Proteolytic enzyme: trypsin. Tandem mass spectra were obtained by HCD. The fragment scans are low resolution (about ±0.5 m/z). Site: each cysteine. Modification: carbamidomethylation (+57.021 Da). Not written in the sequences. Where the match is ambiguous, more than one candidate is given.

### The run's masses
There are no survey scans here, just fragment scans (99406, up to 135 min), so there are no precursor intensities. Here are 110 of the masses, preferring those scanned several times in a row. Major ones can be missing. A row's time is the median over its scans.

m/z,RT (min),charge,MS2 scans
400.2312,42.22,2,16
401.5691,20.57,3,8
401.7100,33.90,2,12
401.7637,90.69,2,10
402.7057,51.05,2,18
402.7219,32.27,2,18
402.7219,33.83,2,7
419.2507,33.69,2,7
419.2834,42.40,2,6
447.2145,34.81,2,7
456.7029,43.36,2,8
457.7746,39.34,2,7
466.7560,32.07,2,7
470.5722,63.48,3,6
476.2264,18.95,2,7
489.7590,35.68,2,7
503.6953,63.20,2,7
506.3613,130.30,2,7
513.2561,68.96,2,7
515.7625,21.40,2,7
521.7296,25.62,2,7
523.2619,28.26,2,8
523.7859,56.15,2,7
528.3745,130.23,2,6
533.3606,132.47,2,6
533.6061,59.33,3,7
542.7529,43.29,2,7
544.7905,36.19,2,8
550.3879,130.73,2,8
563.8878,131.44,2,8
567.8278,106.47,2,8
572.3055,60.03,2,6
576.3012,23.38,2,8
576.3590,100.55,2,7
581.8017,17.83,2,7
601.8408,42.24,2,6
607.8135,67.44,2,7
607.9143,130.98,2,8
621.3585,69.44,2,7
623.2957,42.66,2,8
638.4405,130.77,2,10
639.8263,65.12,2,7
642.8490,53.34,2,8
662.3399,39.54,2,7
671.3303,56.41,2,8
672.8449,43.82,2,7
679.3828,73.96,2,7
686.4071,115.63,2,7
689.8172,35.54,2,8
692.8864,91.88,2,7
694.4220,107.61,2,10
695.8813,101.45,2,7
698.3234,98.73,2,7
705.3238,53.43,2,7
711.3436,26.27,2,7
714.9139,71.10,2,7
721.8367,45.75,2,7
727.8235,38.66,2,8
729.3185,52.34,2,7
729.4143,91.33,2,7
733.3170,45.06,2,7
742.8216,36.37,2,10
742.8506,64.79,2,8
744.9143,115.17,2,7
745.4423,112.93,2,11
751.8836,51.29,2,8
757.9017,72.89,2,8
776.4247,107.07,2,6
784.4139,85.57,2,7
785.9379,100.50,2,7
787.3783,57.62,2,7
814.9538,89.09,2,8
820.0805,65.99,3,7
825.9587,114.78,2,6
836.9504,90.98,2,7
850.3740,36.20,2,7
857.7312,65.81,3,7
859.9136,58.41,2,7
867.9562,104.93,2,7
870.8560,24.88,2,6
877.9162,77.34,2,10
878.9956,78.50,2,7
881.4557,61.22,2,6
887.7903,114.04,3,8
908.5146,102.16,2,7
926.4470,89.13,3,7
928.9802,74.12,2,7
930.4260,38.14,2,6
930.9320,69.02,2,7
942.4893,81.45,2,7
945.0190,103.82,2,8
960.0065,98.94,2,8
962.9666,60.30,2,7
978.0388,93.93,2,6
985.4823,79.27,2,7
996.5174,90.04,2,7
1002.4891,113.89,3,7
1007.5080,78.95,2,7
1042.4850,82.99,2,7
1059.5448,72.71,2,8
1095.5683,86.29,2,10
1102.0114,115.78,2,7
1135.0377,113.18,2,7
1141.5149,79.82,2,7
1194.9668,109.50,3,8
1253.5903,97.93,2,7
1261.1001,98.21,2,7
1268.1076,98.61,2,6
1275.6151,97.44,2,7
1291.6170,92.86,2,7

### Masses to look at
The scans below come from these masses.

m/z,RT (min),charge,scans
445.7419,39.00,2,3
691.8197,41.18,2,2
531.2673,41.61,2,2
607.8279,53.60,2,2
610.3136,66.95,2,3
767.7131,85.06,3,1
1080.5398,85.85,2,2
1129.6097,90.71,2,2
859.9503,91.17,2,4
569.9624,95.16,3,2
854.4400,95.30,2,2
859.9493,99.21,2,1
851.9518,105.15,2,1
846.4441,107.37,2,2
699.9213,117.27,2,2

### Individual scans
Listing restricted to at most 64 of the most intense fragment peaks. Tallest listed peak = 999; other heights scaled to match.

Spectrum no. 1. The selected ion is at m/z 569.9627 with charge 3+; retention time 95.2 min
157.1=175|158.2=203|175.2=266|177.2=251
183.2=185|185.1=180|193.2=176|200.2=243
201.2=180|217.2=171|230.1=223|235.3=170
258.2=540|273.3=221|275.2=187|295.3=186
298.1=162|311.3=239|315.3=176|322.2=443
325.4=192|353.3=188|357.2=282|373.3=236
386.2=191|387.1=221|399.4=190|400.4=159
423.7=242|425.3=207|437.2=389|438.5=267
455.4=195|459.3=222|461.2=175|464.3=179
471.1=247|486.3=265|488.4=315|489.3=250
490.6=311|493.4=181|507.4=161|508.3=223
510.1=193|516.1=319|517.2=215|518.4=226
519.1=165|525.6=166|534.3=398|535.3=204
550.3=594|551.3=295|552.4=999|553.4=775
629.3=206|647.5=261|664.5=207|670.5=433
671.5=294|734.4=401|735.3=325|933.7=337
Leading candidate: FGLSEIQAQAILDM(ox)R 99%
Peak annotations:
157.1,y1-H2O
158.2,y1-NH3
175.2,y1
177.2,a2
322.2,y2
437.2,y3
534.3,b5
550.3,y4
647.5,b6
734.4,y6

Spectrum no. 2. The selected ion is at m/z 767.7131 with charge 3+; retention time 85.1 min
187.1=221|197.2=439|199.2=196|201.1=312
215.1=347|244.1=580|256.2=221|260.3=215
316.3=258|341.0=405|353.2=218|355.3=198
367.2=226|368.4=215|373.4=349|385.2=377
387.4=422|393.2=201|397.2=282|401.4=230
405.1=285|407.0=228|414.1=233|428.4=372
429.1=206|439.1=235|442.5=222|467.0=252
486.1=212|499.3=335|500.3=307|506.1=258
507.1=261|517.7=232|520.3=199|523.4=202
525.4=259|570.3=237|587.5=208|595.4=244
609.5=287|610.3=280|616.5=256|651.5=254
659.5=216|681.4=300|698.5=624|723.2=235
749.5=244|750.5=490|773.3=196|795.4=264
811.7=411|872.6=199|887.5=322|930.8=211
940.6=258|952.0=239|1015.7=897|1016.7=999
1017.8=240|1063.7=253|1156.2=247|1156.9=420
Leading candidate: M(ox)GDYVVHVAEDGAELAQAPALK at M+1 75%; alternatively none of these 25%
Peak annotations:
187.1,b2-H2O
260.3,y2
428.4,y4
499.3,y5
609.5,y6-H2O
681.4,b6
698.5,y7
811.7,y8
940.6,y9

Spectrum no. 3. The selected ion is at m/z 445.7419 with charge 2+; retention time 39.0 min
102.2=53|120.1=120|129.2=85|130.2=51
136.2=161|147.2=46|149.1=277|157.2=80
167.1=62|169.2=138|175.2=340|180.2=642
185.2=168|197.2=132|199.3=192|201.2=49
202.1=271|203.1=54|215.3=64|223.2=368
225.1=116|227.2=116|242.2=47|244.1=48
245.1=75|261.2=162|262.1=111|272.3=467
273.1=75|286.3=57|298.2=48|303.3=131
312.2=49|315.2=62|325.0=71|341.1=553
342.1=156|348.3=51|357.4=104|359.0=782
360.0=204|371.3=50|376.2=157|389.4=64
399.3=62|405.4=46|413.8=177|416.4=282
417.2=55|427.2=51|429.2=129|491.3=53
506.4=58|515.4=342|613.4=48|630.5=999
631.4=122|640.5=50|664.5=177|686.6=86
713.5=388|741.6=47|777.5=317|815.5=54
Leading candidate: LM(ox)DVLQR 95%
Peak annotations:
157.2,y1-H2O
175.2,y1
261.2,b2
286.3,y2-NH3
303.3,y2
348.3,a3
376.2,b3
389.4,y6^2
399.3,y3-NH3
416.4,y3
515.4,y4
613.4,y5-NH3
630.5,y5
631.4,y5 isotope
777.5,y6

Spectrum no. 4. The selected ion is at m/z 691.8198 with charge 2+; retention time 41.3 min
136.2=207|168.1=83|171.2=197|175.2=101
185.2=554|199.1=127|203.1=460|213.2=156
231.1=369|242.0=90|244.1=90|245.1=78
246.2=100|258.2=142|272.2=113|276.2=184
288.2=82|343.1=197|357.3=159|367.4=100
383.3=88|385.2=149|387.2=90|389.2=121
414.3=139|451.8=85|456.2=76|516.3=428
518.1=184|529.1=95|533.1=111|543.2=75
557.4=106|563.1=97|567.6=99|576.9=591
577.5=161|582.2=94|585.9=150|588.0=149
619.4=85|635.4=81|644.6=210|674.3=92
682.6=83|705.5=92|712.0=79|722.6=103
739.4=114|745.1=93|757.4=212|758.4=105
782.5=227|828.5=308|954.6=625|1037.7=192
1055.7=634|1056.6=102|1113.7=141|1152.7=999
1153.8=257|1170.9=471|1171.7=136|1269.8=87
Leading candidate: TEPTGDYTIEEK 99%
Peak annotations:
136.2,imm(Y)
203.1,a2
213.2,b2-H2O
231.1,b2
258.2,y2-H2O
276.2,y2
387.2,y3-H2O
576.9,y10^2
619.4,y5
782.5,y6
954.6,y8
1055.7,y9
1056.6,y9 isotope
1152.7,y10
1153.8,y10 isotope

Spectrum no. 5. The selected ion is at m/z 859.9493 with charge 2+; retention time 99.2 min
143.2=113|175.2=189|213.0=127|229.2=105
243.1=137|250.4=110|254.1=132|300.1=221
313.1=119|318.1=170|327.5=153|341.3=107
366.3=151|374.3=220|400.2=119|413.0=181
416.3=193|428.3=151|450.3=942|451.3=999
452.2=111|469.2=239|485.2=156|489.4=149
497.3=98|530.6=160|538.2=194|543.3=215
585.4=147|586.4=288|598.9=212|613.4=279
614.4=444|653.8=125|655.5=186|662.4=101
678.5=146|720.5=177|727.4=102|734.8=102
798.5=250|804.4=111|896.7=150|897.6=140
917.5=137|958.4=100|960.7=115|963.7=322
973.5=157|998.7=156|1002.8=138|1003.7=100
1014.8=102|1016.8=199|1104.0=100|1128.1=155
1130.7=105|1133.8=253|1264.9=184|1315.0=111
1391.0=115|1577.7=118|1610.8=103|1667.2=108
Leading candidate: VLQNMAVTALM(ox)DLQR 90%
Peak annotations:
175.2,y1
341.3,b3
416.3,y3
586.4,b5
678.5,y5
963.7,y8
1133.8,y10
1264.9,y11

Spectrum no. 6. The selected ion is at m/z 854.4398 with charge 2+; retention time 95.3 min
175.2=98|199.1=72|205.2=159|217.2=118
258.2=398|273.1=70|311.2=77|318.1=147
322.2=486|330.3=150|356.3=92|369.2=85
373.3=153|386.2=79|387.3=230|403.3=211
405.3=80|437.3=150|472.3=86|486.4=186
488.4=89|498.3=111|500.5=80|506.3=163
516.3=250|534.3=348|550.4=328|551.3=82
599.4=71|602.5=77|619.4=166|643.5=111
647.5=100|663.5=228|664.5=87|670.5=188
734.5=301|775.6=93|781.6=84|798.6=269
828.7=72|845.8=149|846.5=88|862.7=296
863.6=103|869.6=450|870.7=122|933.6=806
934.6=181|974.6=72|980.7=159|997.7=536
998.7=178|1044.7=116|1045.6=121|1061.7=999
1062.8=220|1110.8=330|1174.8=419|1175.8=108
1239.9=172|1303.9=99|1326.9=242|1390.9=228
Same neutral mass as scan 1, in a different charge state and at about the same time. The peaks in common include scan 1's b5, b6, y1, y2, y3, y4 and y6.
Leading candidate: FGLSEIQAQAILDM(ox)R 99%
Peak annotations:
175.2,y1
205.2,b2
322.2,y2
387.3,b4-H2O
405.3,b4
437.3,y3
516.3,b5-H2O
534.3,b5
550.4,y4
551.3,y4 isotope
619.4,a6
647.5,b6
663.5,y5
664.5,y5 isotope
734.5,y6
775.6,b7
828.7,b8-H2O
845.8,prec-H2O^2
846.5,b8
862.7,y7
863.6,y7 isotope
933.6,y8
934.6,y8 isotope
974.6,b9
1044.7,y9-NH3
1045.6,b10
1061.7,y9
1062.8,y9 isotope
1174.8,y10
1175.8,y10 isotope
1303.9,y11
1390.9,y12

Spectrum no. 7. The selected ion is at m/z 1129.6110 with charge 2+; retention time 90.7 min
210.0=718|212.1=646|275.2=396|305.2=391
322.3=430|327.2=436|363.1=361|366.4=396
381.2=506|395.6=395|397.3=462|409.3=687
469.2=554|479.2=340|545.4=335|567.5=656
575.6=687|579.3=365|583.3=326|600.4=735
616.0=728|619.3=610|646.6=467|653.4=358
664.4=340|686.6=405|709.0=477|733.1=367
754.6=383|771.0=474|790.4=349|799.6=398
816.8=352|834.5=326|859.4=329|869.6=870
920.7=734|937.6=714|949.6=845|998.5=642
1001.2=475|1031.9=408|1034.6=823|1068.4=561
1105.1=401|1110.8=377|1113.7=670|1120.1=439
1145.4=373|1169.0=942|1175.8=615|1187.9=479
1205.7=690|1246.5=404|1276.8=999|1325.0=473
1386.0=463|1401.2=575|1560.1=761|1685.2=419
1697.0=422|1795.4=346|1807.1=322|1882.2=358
Leading candidate: IVNVSSVVALAGNPGQANYVASK 99%
Peak annotations:
305.2,y3
327.2,b3
409.3,b4-NH3
567.5,y5
600.4,b6
869.6,b9
937.6,y9
1034.6,y10
1110.8,b12
1205.7,y12
1276.8,y13

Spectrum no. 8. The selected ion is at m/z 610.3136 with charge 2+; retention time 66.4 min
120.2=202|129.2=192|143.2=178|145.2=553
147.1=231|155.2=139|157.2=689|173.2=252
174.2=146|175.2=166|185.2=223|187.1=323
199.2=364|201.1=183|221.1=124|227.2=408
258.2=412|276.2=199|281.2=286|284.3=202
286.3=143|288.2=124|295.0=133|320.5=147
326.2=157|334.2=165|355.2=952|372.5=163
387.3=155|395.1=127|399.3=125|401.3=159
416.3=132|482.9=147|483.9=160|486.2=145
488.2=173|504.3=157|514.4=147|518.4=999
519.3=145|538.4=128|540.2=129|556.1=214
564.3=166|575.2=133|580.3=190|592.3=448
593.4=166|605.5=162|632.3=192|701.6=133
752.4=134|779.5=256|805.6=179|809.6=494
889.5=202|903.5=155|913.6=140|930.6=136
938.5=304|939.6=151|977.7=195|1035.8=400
Leading candidate: ALPEGFTIDEK 99%
Peak annotations:
120.2,imm(F)
129.2,y1-H2O
147.1,y1
157.2,a2
185.2,b2
276.2,y2
504.3,y4
518.4,y9^2
575.2,y10^2
605.5,y5
752.4,y6
809.6,y7
938.5,y8
939.6,y8 isotope
1035.8,y9

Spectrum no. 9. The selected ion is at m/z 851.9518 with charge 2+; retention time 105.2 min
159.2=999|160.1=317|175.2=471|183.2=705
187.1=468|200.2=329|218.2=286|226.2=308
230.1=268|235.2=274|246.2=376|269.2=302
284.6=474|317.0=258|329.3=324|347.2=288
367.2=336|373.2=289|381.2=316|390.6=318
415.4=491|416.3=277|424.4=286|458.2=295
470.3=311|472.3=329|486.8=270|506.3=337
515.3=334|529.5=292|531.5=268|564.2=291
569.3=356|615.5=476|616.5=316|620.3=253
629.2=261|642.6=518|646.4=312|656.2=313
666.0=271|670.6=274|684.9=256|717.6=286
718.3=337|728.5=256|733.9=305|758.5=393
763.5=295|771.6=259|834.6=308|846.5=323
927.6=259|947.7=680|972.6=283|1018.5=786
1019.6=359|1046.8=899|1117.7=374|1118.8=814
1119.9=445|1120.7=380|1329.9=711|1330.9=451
Relative to scan 5, the neutral mass is about 15.99 Da lighter. Recurring here: that scan's y1. Shifted by that mass: that scan's y8 to 947.7, y10 to 1117.7.
Leading candidate: VLQNMAVTALMDLQR 99%
Peak annotations:
175.2,y1
531.5,y4
846.5,y7
947.7,y8
1046.8,y9
1117.7,y10

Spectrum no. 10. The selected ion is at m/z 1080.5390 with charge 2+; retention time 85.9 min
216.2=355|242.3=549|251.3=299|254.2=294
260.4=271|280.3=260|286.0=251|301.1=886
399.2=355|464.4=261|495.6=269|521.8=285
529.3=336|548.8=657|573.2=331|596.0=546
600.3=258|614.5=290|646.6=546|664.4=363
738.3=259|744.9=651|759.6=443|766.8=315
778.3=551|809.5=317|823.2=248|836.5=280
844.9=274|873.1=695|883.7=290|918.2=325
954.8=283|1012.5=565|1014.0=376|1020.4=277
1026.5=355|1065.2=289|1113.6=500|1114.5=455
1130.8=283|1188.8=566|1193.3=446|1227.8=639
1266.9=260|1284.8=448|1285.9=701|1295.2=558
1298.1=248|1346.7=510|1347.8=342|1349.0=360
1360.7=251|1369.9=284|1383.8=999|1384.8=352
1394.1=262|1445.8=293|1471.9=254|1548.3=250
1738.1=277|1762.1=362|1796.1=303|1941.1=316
Leading candidate: ATIISQYVGNTPEAWNNPGK 99%
Peak annotations:
301.1,y3
399.2,b4
529.3,y5
614.5,b6
759.6,b7-H2O
1012.5,y9
1113.6,y10
1130.8,b11-H2O
1227.8,y11
1266.9,y12-H2O
1284.8,y12
1383.8,y13
1384.8,y13 isotope
1445.8,b14
1762.1,y16

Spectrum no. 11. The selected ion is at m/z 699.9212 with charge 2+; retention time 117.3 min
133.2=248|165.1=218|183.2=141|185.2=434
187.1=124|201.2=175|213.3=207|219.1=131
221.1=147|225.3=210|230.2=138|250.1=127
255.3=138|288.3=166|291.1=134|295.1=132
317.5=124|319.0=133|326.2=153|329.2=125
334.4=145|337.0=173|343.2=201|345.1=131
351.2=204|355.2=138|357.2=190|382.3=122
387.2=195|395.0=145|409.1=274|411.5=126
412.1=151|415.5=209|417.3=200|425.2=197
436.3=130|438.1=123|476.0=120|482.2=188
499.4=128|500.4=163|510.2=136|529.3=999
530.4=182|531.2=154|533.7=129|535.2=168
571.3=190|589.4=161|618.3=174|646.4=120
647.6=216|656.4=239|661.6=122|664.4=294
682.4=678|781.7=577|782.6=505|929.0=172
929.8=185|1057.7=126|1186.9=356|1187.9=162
Leading candidate: VLEEFPLALLVR 99%
Peak annotations:
185.2,a2
213.3,b2
387.2,y3
500.4,y4
529.3,y9^2
571.3,y5
618.3,b5
781.7,y7
1057.7,y9
1186.9,y10
1187.9,y10 isotope

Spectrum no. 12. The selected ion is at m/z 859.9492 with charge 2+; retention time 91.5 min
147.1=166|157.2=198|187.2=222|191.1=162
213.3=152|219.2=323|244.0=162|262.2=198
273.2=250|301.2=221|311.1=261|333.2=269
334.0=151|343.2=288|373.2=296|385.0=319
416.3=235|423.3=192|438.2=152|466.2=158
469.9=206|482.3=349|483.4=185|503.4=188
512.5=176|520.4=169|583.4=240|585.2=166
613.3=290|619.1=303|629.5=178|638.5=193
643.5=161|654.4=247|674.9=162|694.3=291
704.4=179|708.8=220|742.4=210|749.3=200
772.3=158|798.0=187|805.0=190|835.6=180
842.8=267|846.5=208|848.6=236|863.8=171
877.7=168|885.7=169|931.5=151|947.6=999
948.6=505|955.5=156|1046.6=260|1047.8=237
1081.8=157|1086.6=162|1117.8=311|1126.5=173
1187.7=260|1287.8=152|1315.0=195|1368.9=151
Against scan 9, the neutral mass is about 15.99 Da heavier. The peaks in common include scan 9's y7, y8, y9 and y10.
Leading candidate: VLQNM(ox)AVTALMDLQR 90%
Peak annotations:
157.2,y1-H2O
213.3,b2
416.3,y3
438.2,b4-NH3
585.2,b5-NH3
772.3,b7
846.5,y7
947.6,y8
948.6,y8 isotope
1046.6,y9
1117.8,y10

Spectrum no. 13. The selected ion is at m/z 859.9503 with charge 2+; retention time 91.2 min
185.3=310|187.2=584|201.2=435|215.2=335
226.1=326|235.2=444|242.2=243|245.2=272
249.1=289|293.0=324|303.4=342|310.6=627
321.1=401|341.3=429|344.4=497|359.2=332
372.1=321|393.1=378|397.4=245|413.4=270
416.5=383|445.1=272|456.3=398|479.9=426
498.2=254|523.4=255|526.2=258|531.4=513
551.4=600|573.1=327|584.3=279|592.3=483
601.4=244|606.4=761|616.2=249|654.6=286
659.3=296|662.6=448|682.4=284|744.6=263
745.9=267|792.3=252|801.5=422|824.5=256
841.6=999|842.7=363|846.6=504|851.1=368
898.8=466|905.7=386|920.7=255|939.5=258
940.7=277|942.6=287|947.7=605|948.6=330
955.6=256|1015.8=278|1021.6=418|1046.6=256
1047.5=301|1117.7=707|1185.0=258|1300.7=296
Same precursor as scan 12 and at about the same time. Shared peaks include that scan's y3, y7, y8, y9 and y10.
Leading candidate: VLQNM(ox)AVTALMDLQR 99%
Peak annotations:
185.3,a2
303.4,y2
341.3,b3
416.5,y3
531.4,y4
584.3,b5-H2O
662.6,y5
846.6,y7
851.1,prec-H2O^2
947.7,y8
948.6,y8 isotope
1046.6,y9
1117.7,y10

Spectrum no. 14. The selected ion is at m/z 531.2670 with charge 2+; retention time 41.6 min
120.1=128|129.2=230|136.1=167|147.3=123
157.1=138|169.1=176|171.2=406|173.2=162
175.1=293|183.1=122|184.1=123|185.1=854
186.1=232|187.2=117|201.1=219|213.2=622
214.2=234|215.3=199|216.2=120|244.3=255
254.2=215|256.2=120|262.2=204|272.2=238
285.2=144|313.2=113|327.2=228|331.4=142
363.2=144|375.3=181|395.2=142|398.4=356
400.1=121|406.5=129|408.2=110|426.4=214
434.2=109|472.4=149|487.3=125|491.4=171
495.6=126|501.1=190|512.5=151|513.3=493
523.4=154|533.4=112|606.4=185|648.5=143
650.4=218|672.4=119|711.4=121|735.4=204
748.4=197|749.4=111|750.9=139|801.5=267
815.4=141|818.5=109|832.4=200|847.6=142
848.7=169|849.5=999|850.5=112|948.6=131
Leading candidate: LVNEGWTDK 99%
Peak annotations:
129.2,y1-H2O
147.3,y1
185.1,a2
213.2,b2
262.2,y2
327.2,b3
363.2,y3
513.3,b5
606.4,y5
735.4,y6
849.5,y7
850.5,y7 isotope
948.6,y8

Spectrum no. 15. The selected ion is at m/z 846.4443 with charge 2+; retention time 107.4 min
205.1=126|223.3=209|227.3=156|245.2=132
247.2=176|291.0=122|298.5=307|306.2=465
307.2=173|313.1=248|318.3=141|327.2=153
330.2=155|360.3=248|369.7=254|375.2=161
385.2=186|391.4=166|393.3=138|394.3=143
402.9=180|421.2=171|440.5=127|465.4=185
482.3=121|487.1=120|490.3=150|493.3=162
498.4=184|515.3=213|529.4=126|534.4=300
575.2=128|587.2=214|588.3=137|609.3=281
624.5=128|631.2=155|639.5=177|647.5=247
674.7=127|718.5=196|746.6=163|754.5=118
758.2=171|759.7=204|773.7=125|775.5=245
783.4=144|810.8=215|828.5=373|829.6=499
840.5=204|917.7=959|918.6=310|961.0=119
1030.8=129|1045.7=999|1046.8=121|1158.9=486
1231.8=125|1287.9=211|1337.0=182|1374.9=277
Compared with scan 6, this peptide measures about 15.99 Da lighter. Recurring here: scan 6's b2 and b7. Moved by the same mass: scan 6's y2 to 306.2, y6 to 718.5, y8 to 917.7, y9 to 1045.7, y10 to 1158.9.
Leading candidate: FGLSEIQAQAILDMR 99%
Peak annotations:
205.1,b2
306.2,y2
318.3,b3
534.4,b5 or y4
647.5,b6 or y5
718.5,y6
775.5,b7
828.5,b8-H2O
829.6,b8-NH3 or y7-NH3
917.7,y8
918.6,y8 isotope
1045.7,y9
1046.8,y9 isotope
1158.9,y10
1287.9,y11
1374.9,y12

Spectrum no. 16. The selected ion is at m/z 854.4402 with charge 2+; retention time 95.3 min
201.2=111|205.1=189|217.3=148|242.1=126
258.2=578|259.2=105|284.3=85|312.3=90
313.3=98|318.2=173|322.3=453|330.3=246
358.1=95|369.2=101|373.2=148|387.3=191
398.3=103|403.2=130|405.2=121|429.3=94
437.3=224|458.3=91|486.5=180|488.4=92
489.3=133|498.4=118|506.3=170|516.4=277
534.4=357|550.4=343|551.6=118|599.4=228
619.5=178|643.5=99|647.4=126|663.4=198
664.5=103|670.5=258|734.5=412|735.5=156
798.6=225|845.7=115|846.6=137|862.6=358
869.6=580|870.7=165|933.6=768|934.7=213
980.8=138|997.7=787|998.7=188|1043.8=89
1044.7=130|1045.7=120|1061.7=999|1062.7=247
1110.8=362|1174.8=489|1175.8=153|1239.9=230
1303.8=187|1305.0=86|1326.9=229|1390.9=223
Same neutral mass as scan 1, in a different charge state and at about the same time. Recurring here: scan 1's b5, b6, y2, y3, y4 and y6.
Leading candidate: FGLSEIQAQAILDM(ox)R 99%
Peak annotations:
205.1,b2
318.2,b3
322.3,y2
387.3,b4-H2O
405.2,b4
437.3,y3
506.3,a5
516.4,b5-H2O
534.4,b5
550.4,y4
619.5,a6
647.4,b6
663.4,y5
664.5,y5 isotope
734.5,y6
735.5,y6 isotope
845.7,prec-H2O^2
846.6,b8
862.6,y7
933.6,y8
934.7,y8 isotope
1061.7,y9
1062.7,y9 isotope
1174.8,y10
1175.8,y10 isotope
1303.8,y11
1305.0,y11 isotope
1390.9,y12

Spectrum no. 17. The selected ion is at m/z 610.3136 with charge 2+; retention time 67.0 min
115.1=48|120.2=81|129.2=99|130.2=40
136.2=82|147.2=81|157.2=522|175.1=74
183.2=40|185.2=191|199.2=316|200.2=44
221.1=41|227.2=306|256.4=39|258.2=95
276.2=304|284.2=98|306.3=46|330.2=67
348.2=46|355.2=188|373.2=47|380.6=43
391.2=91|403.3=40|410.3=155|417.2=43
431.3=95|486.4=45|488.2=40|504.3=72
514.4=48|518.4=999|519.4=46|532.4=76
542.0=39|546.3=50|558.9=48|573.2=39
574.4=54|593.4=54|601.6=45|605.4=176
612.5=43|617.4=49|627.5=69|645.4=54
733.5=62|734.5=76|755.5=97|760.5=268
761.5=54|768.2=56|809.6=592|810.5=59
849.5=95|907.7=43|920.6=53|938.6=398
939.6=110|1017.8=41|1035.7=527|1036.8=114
The same precursor as scan 8. Recurring here: scan 8's y1, y2, y4, y5, y7, y8, y9 and y9^2.
Leading candidate: ALPEGFTIDEK 99%
Peak annotations:
120.2,imm(F)
129.2,y1-H2O
147.2,y1
157.2,a2
185.2,b2
258.2,y2-H2O
276.2,y2
373.2,y3-H2O
391.2,y3
486.4,y4-H2O
504.3,y4
518.4,y9^2
605.4,y5
734.5,y6-H2O
809.6,y7
810.5,y7 isotope
920.6,y8-H2O
938.6,y8
939.6,y8 isotope
1035.7,y9
1036.8,y9 isotope

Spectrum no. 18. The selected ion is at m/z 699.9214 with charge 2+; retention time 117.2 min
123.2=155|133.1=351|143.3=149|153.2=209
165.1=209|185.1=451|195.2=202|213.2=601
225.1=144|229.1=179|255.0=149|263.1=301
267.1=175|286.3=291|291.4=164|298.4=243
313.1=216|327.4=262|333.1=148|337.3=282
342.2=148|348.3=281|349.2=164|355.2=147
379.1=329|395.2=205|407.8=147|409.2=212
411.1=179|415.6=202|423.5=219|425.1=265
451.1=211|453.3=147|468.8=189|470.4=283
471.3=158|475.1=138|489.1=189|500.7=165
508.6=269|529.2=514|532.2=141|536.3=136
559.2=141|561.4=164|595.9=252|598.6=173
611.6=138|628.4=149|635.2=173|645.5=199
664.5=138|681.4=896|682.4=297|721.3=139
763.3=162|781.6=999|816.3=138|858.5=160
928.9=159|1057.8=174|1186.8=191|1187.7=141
The same precursor as scan 11 and at about the same time. Shared peaks include scan 11's b2, y7, y9, y9^2 and y10.
Leading candidate: VLEEFPLALLVR 90%
Peak annotations:
185.1,a2
195.2,b2-H2O
213.2,b2
342.2,b3
453.3,b4-H2O
529.2,y9^2
781.6,y7
1057.8,y9
1186.8,y10
1187.7,y10 isotope

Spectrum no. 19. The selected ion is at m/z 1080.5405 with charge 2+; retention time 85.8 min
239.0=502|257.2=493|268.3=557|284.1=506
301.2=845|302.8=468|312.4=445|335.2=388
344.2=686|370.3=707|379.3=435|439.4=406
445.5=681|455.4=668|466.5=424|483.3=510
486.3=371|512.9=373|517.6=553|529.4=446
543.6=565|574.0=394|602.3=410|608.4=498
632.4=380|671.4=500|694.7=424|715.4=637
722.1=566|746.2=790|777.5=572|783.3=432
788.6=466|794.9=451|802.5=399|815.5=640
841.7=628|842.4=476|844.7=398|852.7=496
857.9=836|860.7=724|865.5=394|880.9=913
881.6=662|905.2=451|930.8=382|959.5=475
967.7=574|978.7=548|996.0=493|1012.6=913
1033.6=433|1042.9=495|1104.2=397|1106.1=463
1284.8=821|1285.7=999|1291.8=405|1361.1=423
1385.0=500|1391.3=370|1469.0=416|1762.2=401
Same precursor as scan 10 and at about the same time. Shared peaks include scan 10's y3, y5, y9 and y12.
Leading candidate: ATIISQYVGNTPEAWNNPGK 90%
Peak annotations:
301.2,y3
486.3,b5
529.4,y5
715.4,y6
777.5,b7
881.6,y16^2
1012.6,y9
1284.8,y12

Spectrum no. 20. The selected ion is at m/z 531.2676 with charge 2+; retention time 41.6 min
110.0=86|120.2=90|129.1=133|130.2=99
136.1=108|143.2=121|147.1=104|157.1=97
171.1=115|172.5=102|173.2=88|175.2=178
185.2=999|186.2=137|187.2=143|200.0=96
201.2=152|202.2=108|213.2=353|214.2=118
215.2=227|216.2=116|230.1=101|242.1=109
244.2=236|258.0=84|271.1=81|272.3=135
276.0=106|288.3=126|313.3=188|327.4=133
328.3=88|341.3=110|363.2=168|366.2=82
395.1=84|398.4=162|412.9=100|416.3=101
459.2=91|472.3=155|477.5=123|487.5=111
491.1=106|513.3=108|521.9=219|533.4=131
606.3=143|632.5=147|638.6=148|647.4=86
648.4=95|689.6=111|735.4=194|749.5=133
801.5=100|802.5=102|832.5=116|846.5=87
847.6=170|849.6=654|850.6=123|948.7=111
The same precursor as scan 14 and at about the same time. Recurring here: scan 14's b2, b3, b5, y1, y3, y5, y6 and y7.
Leading candidate: LVNEGWTDK 99%
Peak annotations:
129.1,y1-H2O
147.1,y1
185.2,a2
213.2,b2
244.2,y2-H2O
327.4,b3
363.2,y3
513.3,b5
606.3,y5
735.4,y6
849.6,y7
850.6,y7 isotope

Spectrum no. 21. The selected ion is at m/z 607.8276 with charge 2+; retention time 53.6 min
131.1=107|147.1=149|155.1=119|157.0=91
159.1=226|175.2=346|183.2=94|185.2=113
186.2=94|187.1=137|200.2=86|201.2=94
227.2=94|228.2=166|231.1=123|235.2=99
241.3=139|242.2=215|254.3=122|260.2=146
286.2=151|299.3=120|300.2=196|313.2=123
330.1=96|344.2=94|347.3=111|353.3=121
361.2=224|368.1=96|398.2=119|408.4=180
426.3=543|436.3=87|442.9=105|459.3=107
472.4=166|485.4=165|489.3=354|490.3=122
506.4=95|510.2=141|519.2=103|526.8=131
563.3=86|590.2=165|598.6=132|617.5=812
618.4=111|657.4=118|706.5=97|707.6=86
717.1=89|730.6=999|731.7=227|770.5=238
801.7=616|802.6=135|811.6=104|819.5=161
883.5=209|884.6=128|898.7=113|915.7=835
Leading candidate: ADLNALQQSVR 99%
Peak annotations:
159.1,a2
175.2,y1
187.1,b2
300.2,b3
361.2,y3
472.4,y4-NH3
485.4,b5
489.3,y4
490.3,y4 isotope
617.5,y5
618.4,y5 isotope
730.6,y6
731.7,y6 isotope
801.7,y7
802.6,y7 isotope
915.7,y8

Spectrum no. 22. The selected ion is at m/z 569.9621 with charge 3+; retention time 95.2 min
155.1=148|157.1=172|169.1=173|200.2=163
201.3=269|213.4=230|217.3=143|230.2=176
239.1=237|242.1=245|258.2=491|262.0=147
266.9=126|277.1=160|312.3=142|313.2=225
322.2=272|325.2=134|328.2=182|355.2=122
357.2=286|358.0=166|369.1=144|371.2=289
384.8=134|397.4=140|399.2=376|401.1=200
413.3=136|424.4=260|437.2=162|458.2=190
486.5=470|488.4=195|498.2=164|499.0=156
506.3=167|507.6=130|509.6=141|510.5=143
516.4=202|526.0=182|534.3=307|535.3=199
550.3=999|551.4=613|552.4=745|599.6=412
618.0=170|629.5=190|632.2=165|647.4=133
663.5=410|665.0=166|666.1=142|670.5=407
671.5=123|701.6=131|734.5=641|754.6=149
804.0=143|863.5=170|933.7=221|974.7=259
The same neutral mass as scan 6, in a different charge state and at about the same time. Shared peaks include that scan's b6, b9, y2, y3, y4, y5, y6 and y8.
Leading candidate: FGLSEIQAQAILDM(ox)R 99%
Peak annotations:
322.2,y2
437.2,y3
516.4,b5-H2O
534.3,b5
550.3,y4
629.5,b6-H2O
647.4,b6
663.5,y5
734.5,y6
933.7,y8
974.7,b9

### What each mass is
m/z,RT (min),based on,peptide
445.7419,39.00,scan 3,LM(ox)DVLQR
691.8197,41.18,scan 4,TEPTGDYTIEEK
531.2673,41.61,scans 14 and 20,LVNEGWTDK
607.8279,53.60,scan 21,ADLNALQQSVR
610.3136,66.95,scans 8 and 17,ALPEGFTIDEK
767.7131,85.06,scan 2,M(ox)GDYVVHVAEDGAELAQAPALK at M+1 (uncertain)
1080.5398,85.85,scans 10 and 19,ATIISQYVGNTPEAWNNPGK
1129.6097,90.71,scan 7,IVNVSSVVALAGNPGQANYVASK
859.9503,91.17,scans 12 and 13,VLQNM(ox)AVTALMDLQR
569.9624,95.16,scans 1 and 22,FGLSEIQAQAILDM(ox)R
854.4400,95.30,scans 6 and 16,FGLSEIQAQAILDM(ox)R
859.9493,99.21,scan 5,VLQNMAVTALM(ox)DLQR
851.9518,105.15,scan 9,VLQNMAVTALMDLQR
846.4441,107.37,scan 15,FGLSEIQAQAILDMR
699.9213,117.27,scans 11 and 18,VLEEFPLALLVR